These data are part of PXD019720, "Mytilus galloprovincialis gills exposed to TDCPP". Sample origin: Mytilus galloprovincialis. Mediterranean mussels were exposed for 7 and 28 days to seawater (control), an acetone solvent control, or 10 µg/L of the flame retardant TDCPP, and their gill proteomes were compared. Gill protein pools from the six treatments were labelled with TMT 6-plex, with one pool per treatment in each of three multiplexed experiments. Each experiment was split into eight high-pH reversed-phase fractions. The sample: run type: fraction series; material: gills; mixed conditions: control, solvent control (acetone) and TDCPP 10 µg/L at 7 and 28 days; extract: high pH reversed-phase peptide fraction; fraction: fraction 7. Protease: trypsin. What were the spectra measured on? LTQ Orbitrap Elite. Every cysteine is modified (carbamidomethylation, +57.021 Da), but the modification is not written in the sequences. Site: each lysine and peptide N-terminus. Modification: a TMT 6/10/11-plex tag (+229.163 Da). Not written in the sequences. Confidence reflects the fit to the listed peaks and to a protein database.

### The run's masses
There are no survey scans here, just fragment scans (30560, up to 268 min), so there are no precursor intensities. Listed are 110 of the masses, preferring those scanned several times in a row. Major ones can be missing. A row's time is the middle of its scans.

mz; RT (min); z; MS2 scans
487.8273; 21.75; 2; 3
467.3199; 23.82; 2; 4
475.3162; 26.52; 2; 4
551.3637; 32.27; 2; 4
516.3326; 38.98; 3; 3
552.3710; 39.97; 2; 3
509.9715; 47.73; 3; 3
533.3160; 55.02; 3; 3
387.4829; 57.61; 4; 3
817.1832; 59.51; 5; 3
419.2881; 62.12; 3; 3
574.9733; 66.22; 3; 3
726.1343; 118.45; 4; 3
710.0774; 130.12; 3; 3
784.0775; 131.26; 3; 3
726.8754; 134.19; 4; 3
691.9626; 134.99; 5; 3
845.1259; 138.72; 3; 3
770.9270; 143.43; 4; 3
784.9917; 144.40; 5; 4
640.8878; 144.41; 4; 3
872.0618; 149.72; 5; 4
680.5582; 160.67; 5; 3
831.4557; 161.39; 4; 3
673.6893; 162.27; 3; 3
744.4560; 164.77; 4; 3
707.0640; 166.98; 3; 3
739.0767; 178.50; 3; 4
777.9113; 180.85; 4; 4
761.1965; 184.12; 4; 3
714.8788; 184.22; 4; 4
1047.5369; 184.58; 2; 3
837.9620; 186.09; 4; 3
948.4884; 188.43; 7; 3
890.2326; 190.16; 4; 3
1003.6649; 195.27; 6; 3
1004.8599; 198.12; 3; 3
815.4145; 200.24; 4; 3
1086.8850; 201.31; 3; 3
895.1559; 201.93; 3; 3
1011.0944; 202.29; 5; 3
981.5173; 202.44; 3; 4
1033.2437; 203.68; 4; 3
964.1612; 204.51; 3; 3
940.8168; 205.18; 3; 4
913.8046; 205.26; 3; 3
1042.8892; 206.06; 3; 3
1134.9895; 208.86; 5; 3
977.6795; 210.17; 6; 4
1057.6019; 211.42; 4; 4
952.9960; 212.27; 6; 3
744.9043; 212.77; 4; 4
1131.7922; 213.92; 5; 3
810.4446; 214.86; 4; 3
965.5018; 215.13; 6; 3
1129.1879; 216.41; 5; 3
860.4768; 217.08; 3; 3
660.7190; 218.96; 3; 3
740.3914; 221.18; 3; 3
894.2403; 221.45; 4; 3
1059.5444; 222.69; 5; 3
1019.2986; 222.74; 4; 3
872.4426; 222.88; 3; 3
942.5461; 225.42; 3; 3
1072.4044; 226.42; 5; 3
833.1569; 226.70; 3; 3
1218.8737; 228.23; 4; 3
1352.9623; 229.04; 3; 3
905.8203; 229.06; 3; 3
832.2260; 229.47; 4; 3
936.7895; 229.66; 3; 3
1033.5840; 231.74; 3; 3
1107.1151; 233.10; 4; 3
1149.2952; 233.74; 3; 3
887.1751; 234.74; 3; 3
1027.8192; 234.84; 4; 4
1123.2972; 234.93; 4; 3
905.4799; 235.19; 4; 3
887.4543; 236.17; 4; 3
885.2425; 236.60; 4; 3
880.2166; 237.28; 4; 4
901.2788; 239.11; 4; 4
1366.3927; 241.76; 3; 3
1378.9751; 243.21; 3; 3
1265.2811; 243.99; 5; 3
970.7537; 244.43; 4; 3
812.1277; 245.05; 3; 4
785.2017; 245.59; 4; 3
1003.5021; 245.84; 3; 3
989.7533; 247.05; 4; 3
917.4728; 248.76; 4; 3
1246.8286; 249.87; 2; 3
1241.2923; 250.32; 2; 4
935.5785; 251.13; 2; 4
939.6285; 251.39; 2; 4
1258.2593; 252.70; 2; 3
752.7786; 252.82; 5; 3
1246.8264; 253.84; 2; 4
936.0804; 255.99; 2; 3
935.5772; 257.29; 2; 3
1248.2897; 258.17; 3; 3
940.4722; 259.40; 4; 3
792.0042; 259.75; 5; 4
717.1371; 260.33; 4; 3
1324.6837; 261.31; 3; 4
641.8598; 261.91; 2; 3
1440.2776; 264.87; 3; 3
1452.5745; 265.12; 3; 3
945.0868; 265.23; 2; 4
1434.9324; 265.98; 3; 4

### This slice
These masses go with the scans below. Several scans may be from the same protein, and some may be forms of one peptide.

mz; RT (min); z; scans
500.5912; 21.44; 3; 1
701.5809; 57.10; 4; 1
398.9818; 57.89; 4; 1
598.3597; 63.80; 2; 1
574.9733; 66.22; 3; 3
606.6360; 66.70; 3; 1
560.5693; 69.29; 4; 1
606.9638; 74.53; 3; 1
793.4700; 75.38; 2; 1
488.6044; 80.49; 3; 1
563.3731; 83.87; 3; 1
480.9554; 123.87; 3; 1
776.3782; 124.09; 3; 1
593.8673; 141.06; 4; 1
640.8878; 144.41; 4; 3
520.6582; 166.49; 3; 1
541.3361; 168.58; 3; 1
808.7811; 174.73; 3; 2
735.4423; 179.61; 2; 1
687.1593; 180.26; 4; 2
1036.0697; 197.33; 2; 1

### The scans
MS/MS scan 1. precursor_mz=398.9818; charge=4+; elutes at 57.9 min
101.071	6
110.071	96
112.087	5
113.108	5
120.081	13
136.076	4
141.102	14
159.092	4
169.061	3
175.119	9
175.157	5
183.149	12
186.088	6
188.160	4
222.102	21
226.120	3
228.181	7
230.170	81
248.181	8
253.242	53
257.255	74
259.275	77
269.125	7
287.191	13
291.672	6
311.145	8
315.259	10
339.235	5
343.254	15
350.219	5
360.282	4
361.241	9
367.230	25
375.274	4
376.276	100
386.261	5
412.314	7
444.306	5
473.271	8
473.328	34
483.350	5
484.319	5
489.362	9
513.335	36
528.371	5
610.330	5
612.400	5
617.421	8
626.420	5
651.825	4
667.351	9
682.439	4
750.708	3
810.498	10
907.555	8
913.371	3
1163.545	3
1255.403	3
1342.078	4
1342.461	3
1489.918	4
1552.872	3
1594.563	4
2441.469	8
Identified fragments: y(1) 376.276 | y(2) 513.335 | y(3) 626.420 | b(1) 287.191 | b(2) 473.271 | b(3) 610.330 | b(4) 667.351 | immonium Q 101.071 | immonium H 110.071 | immonium W 159.092 | tag ion 230.170
Ranked matches: {"GWHGQTALHK": "good, 95%"}

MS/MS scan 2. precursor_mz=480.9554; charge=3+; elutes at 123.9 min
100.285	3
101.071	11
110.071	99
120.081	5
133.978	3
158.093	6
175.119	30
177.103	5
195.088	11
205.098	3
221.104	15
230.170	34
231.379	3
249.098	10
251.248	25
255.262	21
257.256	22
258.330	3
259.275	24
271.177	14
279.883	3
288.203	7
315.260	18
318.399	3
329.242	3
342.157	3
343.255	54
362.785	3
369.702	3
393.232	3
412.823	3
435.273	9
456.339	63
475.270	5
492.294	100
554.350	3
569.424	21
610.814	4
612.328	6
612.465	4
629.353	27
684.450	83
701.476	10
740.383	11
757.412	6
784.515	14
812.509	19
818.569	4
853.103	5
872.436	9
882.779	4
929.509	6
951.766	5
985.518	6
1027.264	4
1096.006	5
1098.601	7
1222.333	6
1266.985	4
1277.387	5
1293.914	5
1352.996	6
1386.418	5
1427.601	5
Identified fragments: y(1) 175.119 | y(2) 288.203 | y(3) 435.273 | y(4) 492.294 | y(5) 629.353 | y(6) 757.412 | y(7) 872.436 | y(8) 985.518 | y(9) 1098.601 | b(1) 343.255 | b(2) 456.339 | b(3) 569.424 | b(4) 684.450 | b(5) 812.509 | y(1)-NH3 158.093 | y(2)-NH3 271.177 | y(4)-NH3 475.270 | y(5)-NH3 612.328 | y(6)-NH3 740.383 | a(1) 315.260 | a(5) 784.515 | int. GF-CO 177.103 | int. HG 195.088 | int. GF 205.098 | int. HGF 342.157 | immonium Q 101.071 | immonium H 110.071 | immonium F 120.081 | tag ion 230.170
Ranked matches: {"ILLDQHGFIR": "firm, 99%"}

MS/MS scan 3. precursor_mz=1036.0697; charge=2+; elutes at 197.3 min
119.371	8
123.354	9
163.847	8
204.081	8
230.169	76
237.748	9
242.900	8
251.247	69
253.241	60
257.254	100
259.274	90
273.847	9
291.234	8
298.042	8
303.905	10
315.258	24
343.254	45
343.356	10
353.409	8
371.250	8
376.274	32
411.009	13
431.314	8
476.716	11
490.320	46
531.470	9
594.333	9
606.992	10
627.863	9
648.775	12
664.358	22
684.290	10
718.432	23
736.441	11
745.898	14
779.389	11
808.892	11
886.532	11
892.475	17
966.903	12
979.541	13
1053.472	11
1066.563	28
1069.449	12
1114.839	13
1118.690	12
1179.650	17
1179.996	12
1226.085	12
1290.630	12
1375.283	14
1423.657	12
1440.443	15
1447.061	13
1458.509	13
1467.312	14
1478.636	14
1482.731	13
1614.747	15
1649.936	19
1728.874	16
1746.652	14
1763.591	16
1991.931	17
Identified fragments: y(1) 376.274 | y(3) 664.358 | y(4) 779.389 | y(5) 892.475 | y(10) 1482.731 | y(12) 1728.874 | b(1) 343.254 | b(2) 490.320 | b(4) 718.432 | b(6) 979.541 | b(7) 1066.563 | b(8) 1179.650 | a(1) 315.258 | tag ion 230.169
Ranked matches: {"IFVEFNSIIDCQK": "firm, 99%"}

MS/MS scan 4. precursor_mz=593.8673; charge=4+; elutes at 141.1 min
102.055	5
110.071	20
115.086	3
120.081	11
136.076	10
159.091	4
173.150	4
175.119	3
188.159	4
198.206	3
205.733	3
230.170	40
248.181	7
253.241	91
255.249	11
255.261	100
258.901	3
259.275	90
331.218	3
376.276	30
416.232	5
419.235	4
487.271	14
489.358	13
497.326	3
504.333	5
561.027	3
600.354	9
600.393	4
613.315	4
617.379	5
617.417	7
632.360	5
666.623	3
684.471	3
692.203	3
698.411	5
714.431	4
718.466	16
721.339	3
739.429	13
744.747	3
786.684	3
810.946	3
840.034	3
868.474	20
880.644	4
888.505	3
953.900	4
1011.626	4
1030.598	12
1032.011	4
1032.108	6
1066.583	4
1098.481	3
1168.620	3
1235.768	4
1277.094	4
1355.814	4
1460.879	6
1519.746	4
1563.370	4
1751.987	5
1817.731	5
Identified fragments: y(1) 376.276 | y(2) 489.358 | y(3) 617.417 | y(4) 718.466 | b(2) 416.232 | b(3) 487.271 | b(4) 600.354 | y(3)-NH3 600.393 | b(5)-NH3 739.429 | b(6)-NH3 868.474 | a(1) 331.218 | immonium E 102.055 | tag ion 230.170
Ranked matches: {"EGALREVAELKTQLK": "firm, 99%"}

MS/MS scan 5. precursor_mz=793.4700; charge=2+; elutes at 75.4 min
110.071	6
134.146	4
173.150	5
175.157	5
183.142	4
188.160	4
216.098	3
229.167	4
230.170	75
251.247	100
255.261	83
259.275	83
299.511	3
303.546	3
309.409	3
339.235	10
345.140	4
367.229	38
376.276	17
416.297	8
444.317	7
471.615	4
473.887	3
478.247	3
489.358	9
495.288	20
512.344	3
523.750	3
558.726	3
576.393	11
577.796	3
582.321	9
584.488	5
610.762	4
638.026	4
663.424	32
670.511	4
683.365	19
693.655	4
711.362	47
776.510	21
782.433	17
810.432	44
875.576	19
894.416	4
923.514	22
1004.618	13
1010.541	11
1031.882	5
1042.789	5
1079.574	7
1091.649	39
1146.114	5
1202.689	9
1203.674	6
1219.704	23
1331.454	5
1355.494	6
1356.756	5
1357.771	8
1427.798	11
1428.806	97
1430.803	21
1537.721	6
Identified fragments: y(1) 376.276 | y(2) 489.358 | y(3) 576.393 | y(4) 663.424 | y(5) 776.510 | y(6) 875.576 | y(7) 1004.618 | y(8) 1091.649 | y(9) 1219.704 | b(1) 367.229 | b(2) 495.288 | b(3) 582.321 | b(4) 711.362 | b(5) 810.432 | b(6) 923.514 | b(7) 1010.541 | y(9)-NH3 1202.689 | b(8)-H2O 1079.574 | a(1) 339.235 | a(4) 683.365 | a(5) 782.433 | int. QSE 345.140 | immonium H 110.071 | tag ion 230.170
Ranked matches: {"HQSEVISSLK": "firm, 99%"}

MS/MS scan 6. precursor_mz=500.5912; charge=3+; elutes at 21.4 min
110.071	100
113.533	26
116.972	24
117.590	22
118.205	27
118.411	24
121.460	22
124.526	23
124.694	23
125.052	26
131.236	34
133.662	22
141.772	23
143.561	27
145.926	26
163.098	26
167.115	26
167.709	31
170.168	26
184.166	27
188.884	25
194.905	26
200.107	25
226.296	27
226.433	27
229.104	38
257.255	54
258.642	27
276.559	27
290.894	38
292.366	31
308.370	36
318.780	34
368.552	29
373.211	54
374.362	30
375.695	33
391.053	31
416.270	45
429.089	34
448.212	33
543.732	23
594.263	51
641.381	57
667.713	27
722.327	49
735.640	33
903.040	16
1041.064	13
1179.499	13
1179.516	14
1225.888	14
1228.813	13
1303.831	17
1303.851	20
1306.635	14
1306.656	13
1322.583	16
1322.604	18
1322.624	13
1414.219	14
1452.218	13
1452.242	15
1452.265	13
Identified fragments: y(5) 594.263 | y(6) 722.327 | b(2) 416.270 | b(4) 641.381 | immonium H 110.071
Ranked matches: {"SVPQHQTCASR": "good, 90%"}

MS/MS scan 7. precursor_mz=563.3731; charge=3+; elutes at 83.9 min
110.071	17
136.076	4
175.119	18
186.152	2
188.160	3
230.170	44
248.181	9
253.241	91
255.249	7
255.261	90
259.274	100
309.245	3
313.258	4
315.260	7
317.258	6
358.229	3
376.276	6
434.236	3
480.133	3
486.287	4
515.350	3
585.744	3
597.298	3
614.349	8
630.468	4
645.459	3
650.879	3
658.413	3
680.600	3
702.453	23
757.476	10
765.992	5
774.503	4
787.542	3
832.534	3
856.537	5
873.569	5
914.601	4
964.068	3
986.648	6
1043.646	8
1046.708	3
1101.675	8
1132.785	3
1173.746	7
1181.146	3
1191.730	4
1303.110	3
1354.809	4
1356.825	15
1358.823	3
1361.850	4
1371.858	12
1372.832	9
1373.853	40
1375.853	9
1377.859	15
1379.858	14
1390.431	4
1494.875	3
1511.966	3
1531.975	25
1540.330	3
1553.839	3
Identified fragments: y(1) 175.119 | y(3) 645.459 | y(4) 774.503 | y(5) 873.569 | y(6) 986.648 | y(7) 1101.675 | b(2) 702.453 | b(4) 914.601 | b(5) 1043.646 | y(2)-NH3 515.350 | y(4)-NH3 757.476 | y(5)-NH3 856.537 | a(3) 787.542 | tag ion 230.170
Ranked matches: {"KDIVELKR": "good, 90%"}

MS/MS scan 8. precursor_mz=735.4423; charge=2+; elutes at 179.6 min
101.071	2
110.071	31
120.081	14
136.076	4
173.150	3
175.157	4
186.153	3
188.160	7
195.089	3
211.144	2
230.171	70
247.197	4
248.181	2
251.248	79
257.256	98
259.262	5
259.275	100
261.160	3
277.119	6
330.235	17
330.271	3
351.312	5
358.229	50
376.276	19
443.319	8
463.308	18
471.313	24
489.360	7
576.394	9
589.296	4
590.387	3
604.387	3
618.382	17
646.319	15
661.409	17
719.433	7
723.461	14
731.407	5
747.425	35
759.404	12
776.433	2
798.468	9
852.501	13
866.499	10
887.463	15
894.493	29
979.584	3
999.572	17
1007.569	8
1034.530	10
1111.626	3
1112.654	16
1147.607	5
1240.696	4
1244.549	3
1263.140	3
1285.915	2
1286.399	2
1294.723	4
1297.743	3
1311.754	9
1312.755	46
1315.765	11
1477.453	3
Identified fragments: y(1) 376.276 | y(2) 463.308 | y(3) 576.394 | y(4) 723.461 | y(5) 852.501 | y(6) 999.572 | y(7) 1112.654 | b(1) 358.229 | b(2) 471.313 | b(3) 618.382 | b(4) 747.425 | b(5) 894.493 | b(6) 1007.569 | a(1) 330.235 | a(2) 443.319 | a(3) 590.387 | a(4) 719.433 | a(5) 866.499 | a(6) 979.584 | immonium Q 101.071 | immonium F 120.081 | tag ion 230.171
Ranked matches: {"QLFEFLSK": "firm, 99%"}

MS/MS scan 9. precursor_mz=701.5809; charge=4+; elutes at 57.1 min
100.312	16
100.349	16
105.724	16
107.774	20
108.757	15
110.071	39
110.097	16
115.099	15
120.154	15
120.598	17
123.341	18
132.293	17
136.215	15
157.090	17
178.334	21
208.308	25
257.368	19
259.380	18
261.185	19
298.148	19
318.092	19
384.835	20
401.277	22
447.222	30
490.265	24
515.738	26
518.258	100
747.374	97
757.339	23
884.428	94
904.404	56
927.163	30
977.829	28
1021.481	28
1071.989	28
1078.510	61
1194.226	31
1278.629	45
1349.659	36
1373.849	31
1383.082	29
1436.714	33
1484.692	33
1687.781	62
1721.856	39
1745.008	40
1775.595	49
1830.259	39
Identified fragments: y(7) 747.374 | y(8) 884.428 | y(9) 1021.481 | y(10) 1078.510 | y(12) 1278.629 | y(13) 1349.659 | b(2) 447.222 | b(3) 518.258 | b(7) 904.404 | a(3) 490.265 | immonium H 110.071
Ranked matches: {"GCAPSSDTGTQYASLGHHGNTNVSR": "good, 90%"}

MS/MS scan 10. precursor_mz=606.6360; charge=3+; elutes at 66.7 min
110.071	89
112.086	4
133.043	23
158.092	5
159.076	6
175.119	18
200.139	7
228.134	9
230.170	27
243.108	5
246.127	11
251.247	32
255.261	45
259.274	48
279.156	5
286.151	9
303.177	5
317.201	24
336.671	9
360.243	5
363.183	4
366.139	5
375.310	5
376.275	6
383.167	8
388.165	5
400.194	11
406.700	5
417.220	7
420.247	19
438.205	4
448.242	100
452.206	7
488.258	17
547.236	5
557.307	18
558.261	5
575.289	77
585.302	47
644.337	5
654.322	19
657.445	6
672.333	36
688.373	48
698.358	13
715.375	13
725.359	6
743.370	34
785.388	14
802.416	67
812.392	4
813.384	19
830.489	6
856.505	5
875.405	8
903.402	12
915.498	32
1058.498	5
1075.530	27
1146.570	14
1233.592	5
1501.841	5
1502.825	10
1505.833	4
Identified fragments: y(1) 175.119 | y(2) 303.177 | y(3) 417.220 | y(4) 488.258 | y(5) 575.289 | y(6) 688.373 | y(7) 802.416 | y(8) 915.498 | y(9) 1075.530 | y(10) 1146.570 | y(11) 1233.592 | b(1) 317.201 | b(2) 448.242 | b(3) 585.302 | b(4) 672.333 | b(4)²⁺ 336.671 | b(5) 743.370 | b(6) 903.402 | b(6)²⁺ 452.206 | y(1)-NH3 158.092 | y(2)-NH3 286.151 | y(3)-NH3 400.194 | y(5)-NH3 558.261 | y(7)-NH3 785.388 | y(9)-NH3 1058.498 | b(4)-H2O 654.322 | b(5)-H2O 725.359 | b(5)-H2O²⁺ 363.183 | b(13)-H2O²⁺ 813.384 | a(2) 420.247 | a(3) 557.307 | a(4) 644.337 | a(5) 715.375 | a(6) 875.405 | int. SA 159.076 | int. LN-CO 200.139 | int. LN 228.134 | int. NQ 243.108 | int. CLN 388.165 | immonium H 110.071 | immonium R-NH3 112.086 | immonium C(cam) 133.043 | tag ion 230.170
Ranked matches: {"SMHSACLNLSANQR": "firm, 99%"}

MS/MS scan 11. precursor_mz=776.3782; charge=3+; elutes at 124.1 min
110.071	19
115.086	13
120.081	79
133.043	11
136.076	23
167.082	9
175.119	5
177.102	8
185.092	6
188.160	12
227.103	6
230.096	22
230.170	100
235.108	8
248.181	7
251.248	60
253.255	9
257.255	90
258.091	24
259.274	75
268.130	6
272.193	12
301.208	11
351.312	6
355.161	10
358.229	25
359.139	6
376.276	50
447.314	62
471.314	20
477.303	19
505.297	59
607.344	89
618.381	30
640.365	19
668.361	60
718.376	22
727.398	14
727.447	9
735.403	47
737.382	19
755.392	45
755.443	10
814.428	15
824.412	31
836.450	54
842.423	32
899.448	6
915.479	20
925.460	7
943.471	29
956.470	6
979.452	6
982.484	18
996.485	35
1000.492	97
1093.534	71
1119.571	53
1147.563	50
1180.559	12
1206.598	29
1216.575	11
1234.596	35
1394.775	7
Identified fragments: y(1) 376.276 | y(2) 447.314 | y(3) 607.344 | y(4) 735.403 | y(5) 836.450 | y(6) 996.485 | y(7) 1093.534 | y(8) 1180.559 | b(1) 301.208 | b(2) 358.229 | b(3) 505.297 | b(4) 668.361 | b(5) 755.392 | b(6) 842.423 | b(7) 943.471 | b(8) 1000.492 | b(9) 1147.563 | b(10) 1234.596 | y(4)-NH3 718.376 | y(6)-NH3 979.452 | b(5)-H2O 737.382 | b(6)-H2O 824.412 | b(7)-H2O 925.460 | b(8)-H2O 982.484 | b(10)-H2O 1216.575 | a(3) 477.303 | a(4) 640.365 | a(5) 727.398 | a(6) 814.428 | a(7) 915.479 | a(9) 1119.571 | a(10) 1206.598 | int. SP-H2O 167.082 | int. SP 185.092 | int. PC-CO 230.096 | int. FS 235.108 | int. PC 258.091 | int. PCT 359.139 | immonium F 120.081 | immonium C(cam) 133.043 | immonium Y 136.076 | tag ion 230.170
Ranked matches: {"AGFYSSTGFSPCTQCAK": "firm, 99%"}

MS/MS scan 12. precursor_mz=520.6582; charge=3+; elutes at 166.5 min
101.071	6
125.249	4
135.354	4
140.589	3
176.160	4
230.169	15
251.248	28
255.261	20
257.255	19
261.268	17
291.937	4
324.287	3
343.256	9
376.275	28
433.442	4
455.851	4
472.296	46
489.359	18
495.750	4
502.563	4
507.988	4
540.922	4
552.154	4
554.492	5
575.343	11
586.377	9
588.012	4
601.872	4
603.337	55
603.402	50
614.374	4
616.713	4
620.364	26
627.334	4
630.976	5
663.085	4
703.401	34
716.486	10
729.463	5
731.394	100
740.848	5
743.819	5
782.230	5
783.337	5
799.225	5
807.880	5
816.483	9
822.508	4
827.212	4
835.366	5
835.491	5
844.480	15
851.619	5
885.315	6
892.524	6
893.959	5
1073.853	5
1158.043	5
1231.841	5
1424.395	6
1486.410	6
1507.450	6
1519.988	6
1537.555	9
Identified fragments: y(1) 376.275 | y(2) 489.359 | y(3) 603.402 | y(4) 716.486 | b(1) 343.256 | b(2) 472.296 | b(3) 603.337 | b(4) 731.394 | b(5) 844.480 | y(3)-NH3 586.377 | a(3) 575.343 | a(4) 703.401 | a(5) 816.483 | immonium Q 101.071 | tag ion 230.169
Ranked matches: {"LEMQIINLK": "firm, 99%"}

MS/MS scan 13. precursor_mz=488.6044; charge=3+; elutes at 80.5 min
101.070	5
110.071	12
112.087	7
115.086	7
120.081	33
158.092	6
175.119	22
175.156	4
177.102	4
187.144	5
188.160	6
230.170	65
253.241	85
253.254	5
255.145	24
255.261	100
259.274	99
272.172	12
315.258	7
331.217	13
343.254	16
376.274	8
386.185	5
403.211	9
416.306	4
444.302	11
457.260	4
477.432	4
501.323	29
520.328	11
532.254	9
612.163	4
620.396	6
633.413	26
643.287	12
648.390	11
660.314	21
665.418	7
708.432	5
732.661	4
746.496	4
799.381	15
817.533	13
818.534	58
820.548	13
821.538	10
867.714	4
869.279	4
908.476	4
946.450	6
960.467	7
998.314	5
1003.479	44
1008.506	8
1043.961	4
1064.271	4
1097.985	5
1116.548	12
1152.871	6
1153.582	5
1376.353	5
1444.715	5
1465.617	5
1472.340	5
Identified fragments: y(1) 175.119 | y(2) 272.172 | y(3) 403.211 | y(4) 532.254 | y(5) 660.314 | b(1) 331.217 | b(2) 444.302 | b(3) 501.323 | b(4) 648.390 | y(1)-NH3 158.092 | y(2)-NH3 255.145 | y(3)-NH3 386.185 | y(5)-NH3 643.287 | y(6)-NH3 799.381 | y(7)-NH3 946.450 | y(8)-NH3 1003.479 | a(2) 416.306 | a(4) 620.396 | immonium Q 101.070 | immonium R-NH3 112.087 | immonium F 120.081 | tag ion 230.170
Ranked matches: {"TIGFRQEMPR": "firm, 99%"}

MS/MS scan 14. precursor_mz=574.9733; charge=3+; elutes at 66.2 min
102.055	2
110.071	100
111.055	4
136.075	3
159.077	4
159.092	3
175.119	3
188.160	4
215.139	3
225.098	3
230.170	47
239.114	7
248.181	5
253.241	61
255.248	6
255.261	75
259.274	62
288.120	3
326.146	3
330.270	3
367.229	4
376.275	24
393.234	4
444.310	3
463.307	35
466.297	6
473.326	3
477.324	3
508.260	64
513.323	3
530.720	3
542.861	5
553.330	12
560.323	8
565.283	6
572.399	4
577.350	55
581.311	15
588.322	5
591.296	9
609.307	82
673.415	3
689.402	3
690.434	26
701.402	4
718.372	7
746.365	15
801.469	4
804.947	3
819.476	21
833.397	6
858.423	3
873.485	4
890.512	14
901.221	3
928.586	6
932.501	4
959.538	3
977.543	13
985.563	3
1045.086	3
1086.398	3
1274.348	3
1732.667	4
Identified fragments: y(1) 376.275 | y(2) 463.307 | y(3) 577.350 | y(4) 690.434 | y(5) 819.476 | y(6) 890.512 | y(7) 977.543 | b(1) 393.234 | b(2) 508.260 | b(3) 609.307 | b(4) 746.365 | b(5) 833.397 | y(3)-NH3 560.323 | y(5)-H2O 801.469 | y(6)-NH3 873.485 | y(7)-H2O 959.538 | b(3)-H2O 591.296 | a(3) 581.311 | a(4) 718.372 | int. SA 159.077 | int. HS 225.098 | int. TH 239.114 | int. SAE 288.120 | int. THS 326.146 | immonium E 102.055 | immonium H 110.071 | immonium Y 136.075 | tag ion 230.170
Ranked matches: {"YDTHSAELNSK": "firm, 99%"}

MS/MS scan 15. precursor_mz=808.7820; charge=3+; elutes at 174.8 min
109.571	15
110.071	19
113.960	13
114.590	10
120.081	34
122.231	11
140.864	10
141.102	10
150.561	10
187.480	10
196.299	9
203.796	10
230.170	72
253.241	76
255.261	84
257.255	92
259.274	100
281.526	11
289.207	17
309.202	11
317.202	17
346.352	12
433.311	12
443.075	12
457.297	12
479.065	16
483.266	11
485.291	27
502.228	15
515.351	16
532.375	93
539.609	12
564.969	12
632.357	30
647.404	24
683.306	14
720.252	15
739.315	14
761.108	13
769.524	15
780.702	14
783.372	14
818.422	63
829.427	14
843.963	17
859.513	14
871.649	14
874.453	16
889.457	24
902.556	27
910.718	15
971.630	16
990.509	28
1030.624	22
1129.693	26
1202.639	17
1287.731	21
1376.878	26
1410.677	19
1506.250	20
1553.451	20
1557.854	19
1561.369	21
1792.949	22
Identified fragments: y(2) 532.375 | y(3) 647.404 | y(6) 902.556 | y(7) 1030.624 | y(8) 1129.693 | y(15) 1792.949 | b(1) 317.202 | b(3) 485.291 | b(4) 632.357 | b(6) 818.422 | b(7) 889.457 | b(8) 990.509 | y(2)-NH3 515.351 | a(1) 289.207 | a(3) 457.297 | int. PAFAD 502.228 | immonium F 120.081 | tag ion 230.170
Ranked matches: {"SPAFADATFSAVQAALN[+0.9840]KR": "firm, 99%"}

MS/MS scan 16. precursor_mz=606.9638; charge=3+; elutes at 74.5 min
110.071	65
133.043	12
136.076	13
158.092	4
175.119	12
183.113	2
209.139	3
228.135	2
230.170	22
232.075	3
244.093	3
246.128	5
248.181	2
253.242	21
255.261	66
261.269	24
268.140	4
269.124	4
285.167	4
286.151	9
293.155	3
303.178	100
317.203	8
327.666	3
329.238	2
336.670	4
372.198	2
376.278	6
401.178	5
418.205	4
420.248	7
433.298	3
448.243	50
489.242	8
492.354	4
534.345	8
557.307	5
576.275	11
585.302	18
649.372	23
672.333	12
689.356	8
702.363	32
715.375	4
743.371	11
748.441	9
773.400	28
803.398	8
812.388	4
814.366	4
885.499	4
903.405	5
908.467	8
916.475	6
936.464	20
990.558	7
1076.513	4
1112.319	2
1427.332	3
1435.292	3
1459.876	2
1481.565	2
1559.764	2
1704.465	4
Relative to scan 10, this peptide measures about 0.98 Da heavier. The peaks in common include scan 10's b(2), b(3), b(4), b(4)²⁺, b(5), b(6), y(1) and y(2). Moved by the same mass: that scan's y(3) to 418.205, y(4) to 489.242, y(5) to 576.275, y(6) to 689.356, y(7) to 803.398.
Identified fragments: y(1) 175.119 | y(2) 303.178 | y(3) 418.205 | y(4) 489.242 | y(5) 576.275 | y(6) 689.356 | y(7) 803.398 | y(9) 1076.513 | b(1) 317.203 | b(2) 448.243 | b(3) 585.302 | b(3)²⁺ 293.155 | b(4) 672.333 | b(4)²⁺ 336.670 | b(5) 743.371 | b(6) 903.405 | y(1)-NH3 158.092 | y(2)-H2O 285.167 | y(2)-NH3 286.151 | y(3)-NH3 401.178 | b(4)-H2O²⁺ 327.666 | a(2) 420.248 | a(3) 557.307 | a(5) 715.375 | int. LN 228.135 | int. AC 232.075 | int. N[+0.9840]Q 244.093 | immonium H 110.071 | immonium C(cam) 133.043 | tag ion 230.170
Ranked matches: {"SMHSACLNLSAN[+0.9840]QR": "firm, 99%"}

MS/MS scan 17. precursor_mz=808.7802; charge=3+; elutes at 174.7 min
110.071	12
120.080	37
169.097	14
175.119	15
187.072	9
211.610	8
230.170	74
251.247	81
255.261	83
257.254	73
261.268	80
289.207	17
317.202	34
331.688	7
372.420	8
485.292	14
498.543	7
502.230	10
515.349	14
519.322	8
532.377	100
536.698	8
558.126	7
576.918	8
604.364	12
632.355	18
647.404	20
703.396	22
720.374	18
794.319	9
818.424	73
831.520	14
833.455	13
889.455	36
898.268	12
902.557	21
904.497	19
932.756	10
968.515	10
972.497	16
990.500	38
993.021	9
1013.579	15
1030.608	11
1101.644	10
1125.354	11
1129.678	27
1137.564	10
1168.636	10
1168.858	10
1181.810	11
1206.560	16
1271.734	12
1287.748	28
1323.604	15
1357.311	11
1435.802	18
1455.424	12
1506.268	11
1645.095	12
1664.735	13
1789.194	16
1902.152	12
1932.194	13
The same precursor as scan 15 and at about the same time. The peaks in common include scan 15's b(6), b(7), b(8), y(2), y(3), y(6), y(7) and y(8).
Identified fragments: y(1) 175.119 | y(2) 532.377 | y(3) 647.404 | y(5) 831.520 | y(6) 902.557 | y(7) 1030.608 | y(8) 1129.678 | y(10) 1287.748 | b(1) 317.202 | b(3) 485.292 | b(4) 632.355 | b(5) 703.396 | b(6) 818.424 | b(7) 889.455 | b(8) 990.500 | b(9) 1137.564 | y(2)-NH3 515.349 | y(7)-NH3 1013.579 | b(8)-H2O 972.497 | a(1) 289.207 | a(4) 604.364 | int. PA 169.097 | int. AD 187.072 | int. PAFAD 502.230 | immonium F 120.080 | tag ion 230.170
Ranked matches: {"SPAFADATFSAVQAALN[+0.9840]KR": "firm, 99%"}

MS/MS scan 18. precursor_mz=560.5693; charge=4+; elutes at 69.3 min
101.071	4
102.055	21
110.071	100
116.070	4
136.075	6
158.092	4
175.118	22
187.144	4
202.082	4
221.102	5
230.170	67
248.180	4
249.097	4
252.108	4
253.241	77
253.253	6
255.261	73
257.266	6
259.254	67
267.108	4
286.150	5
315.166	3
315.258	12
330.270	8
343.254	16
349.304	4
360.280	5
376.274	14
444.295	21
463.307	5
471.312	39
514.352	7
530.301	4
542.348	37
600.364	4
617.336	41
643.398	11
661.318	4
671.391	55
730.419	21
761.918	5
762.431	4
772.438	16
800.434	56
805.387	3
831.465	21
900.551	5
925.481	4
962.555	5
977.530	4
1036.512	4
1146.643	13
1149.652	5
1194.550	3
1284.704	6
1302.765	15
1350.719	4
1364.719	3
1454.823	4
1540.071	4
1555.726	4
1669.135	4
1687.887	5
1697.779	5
Identified fragments: y(1) 175.118 | y(4) 530.301 | y(5) 617.336 | y(6) 730.419 | y(7) 831.465 | y(9) 1302.765 | b(1) 343.254 | b(2) 471.312 | b(3) 542.348 | b(4) 671.391 | b(5) 800.434 | y(1)-NH3 158.092 | y(2)-NH3 286.150 | a(1) 315.258 | a(3) 514.352 | a(4) 643.398 | a(5) 772.438 | int. SN 202.082 | int. EH-H2O 249.097 | int. HN 252.108 | int. EH 267.108 | int. ISN 315.166 | immonium Q 101.071 | immonium E 102.055 | immonium H 110.071 | tag ion 230.170
Ranked matches: {"IQAEEHNKTISNLQR": "firm, 99%"}

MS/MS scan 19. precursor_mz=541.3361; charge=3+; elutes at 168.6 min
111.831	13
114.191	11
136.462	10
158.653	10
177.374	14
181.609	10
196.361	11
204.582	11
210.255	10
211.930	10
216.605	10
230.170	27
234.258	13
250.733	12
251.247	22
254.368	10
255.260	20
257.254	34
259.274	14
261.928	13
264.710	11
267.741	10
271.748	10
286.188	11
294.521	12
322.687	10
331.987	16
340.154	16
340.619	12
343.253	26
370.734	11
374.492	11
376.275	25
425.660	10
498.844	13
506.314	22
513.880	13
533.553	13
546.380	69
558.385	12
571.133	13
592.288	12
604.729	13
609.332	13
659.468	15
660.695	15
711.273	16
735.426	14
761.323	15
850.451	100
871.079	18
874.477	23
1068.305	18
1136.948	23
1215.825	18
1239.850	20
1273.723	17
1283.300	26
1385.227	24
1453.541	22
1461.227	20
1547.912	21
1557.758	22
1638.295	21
Identified fragments: y(1) 376.275 | y(3) 546.380 | y(4) 659.468 | b(1) 343.253 | b(2) 506.314 | b(4) 735.426 | b(5) 850.451 | tag ion 230.170
Ranked matches: {"LYTQDLLGLK": "firm, 99%"}

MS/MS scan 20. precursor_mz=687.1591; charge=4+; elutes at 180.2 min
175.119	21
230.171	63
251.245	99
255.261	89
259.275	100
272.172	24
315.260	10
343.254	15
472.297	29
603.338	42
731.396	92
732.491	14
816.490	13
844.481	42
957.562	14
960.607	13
Against scan 12, this peptide measures about 1185.65 Da heavier. The peaks in common include scan 12's b(1), b(2), b(3), b(4) and b(5).
Identified fragments: y(1) 175.119 | y(4) 732.491 | y(6) 960.607 | b(1) 343.254 | b(2) 472.297 | b(3) 603.338 | b(4) 731.396 | b(5) 844.481 | b(6) 957.562 | a(1) 315.260 | a(5) 816.490 | tag ion 230.171
Ranked matches: {"LEMQIINLKEDLDLSKR": "firm, 99%"}

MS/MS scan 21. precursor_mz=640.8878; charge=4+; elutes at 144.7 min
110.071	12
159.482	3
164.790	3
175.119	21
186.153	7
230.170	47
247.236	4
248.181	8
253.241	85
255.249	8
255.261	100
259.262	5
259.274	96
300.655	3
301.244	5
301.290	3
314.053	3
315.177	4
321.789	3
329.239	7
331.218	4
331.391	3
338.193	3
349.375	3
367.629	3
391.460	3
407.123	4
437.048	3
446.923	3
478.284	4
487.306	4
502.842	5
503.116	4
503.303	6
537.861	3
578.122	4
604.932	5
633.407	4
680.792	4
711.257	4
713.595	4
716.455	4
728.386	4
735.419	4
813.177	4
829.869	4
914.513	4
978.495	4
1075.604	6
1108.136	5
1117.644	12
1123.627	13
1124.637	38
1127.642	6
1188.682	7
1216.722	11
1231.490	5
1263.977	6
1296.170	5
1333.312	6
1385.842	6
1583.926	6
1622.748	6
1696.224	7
Identified fragments: y(1) 175.119 | y(8) 1117.644 | y(9) 1216.722 | b(1) 329.239 | b(3) 503.303 | y(16)-NH3²⁺ 1108.136 | a(1) 301.244 | tag ion 230.170
Ranked matches: {"VSSIKEELVGTKEALNR": "good, 90%"}

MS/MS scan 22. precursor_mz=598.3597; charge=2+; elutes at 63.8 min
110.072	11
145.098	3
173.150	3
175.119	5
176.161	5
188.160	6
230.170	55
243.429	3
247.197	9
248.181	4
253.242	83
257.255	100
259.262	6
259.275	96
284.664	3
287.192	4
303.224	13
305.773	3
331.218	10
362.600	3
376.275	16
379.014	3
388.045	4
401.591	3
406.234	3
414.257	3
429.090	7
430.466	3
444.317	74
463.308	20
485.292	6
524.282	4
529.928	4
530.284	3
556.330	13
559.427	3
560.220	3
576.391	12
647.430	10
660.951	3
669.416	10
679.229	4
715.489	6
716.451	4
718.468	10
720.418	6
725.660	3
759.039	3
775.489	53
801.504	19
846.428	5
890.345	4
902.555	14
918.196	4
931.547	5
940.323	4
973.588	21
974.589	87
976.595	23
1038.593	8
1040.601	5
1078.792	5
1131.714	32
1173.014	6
Identified fragments: y(1) 376.275 | y(2) 463.308 | y(3) 576.391 | y(4) 647.430 | y(5) 718.468 | b(1) 331.218 | y(6)-CH4SO 801.504 | b(2)-CH4SO 414.257 | b(3)-CH4SO 485.292 | b(4)-CH4SO 556.330 | b(5)-CH4SO 669.416 | a(1) 303.224 | tag ion 230.170
Ranked matches: {"TM[+15.9949]AALSK": "good, 90%"}

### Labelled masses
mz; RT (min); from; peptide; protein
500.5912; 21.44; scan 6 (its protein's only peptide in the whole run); SVPQHQTCASR; Furin (A0A8B6CKR5) (rests on one peptide)
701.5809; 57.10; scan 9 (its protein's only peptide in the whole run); GCAPSSDTGTQYASLGHHGNTNVSR; Calpain, invertebrate (A0A8B6EJ71) (rests on one peptide)
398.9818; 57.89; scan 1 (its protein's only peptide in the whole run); GWHGQTALHK; Palmitoyltransferase (A0A8B6BLW1) (rests on one peptide)
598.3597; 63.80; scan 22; TM[+15.9949]AALSK; cAMP-dependent protein kinase regulator (A0A8B6DWN7)
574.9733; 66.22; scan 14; YDTHSAELNSK; Rootletin (A0A8B6DTX0)
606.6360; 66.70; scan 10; SMHSACLNLSANQR; Rootletin (A0A8B6DTX0)
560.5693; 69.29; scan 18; IQAEEHNKTISNLQR; Rootletin (A0A8B6DTX0)
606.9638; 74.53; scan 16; SMHSACLNLSAN[+0.9840]QR; Rootletin (A0A8B6DTX0)
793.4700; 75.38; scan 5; HQSEVISSLK; Rootletin (A0A8B6DTX0)
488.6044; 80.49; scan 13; TIGFRQEMPR; Rootletin (A0A8B6DTX0)
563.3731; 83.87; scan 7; KDIVELKR; Rootletin (A0A8B6DTX0)
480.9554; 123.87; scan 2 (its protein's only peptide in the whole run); ILLDQHGFIR; RWD domain-containing protein (A0A8B6CQF1) (rests on one peptide)
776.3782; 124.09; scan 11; AGFYSSTGFSPCTQCAK; Uncharacterized protein (A0A8B6HRU8)
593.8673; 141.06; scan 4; EGALREVAELKTQLK; Rootletin (A0A8B6DTX0)
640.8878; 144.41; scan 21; VSSIKEELVGTKEALNR; Rootletin (A0A8B6DTX0)
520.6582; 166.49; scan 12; LEMQIINLK; Rootletin (A0A8B6DTX0)
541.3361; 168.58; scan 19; LYTQDLLGLK; Palmitoyl-protein thioesterase 1 (A0A8B6D6E2)
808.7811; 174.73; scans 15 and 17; SPAFADATFSAVQAALN[+0.9840]KR; Rootletin (A0A8B6DTX0)
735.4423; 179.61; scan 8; QLFEFLSK; Eukaryotic translation initiation factor 3 subunit E (A0A8B6E095)
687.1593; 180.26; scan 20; LEMQIINLKEDLDLSKR; Rootletin (A0A8B6DTX0)
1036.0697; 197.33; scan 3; IFVEFNSIIDCQK; Splicing factor U2AF subunit (A0A8B6BYF1)

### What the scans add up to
- Scans 4, 5, 7, 10, 12, 13, 14, 15, 16, 17, 18, 20 and 21: 11 peptides of Rootletin (MGAL_10B030738, A0A8B6DTX0). These scans cover residues 372-385, 423-433, 446-460, 552-570, 605-621, 714-730, 933-942, 1189-1203, 1235-1242 and 1482-1491 of its 1630 residues.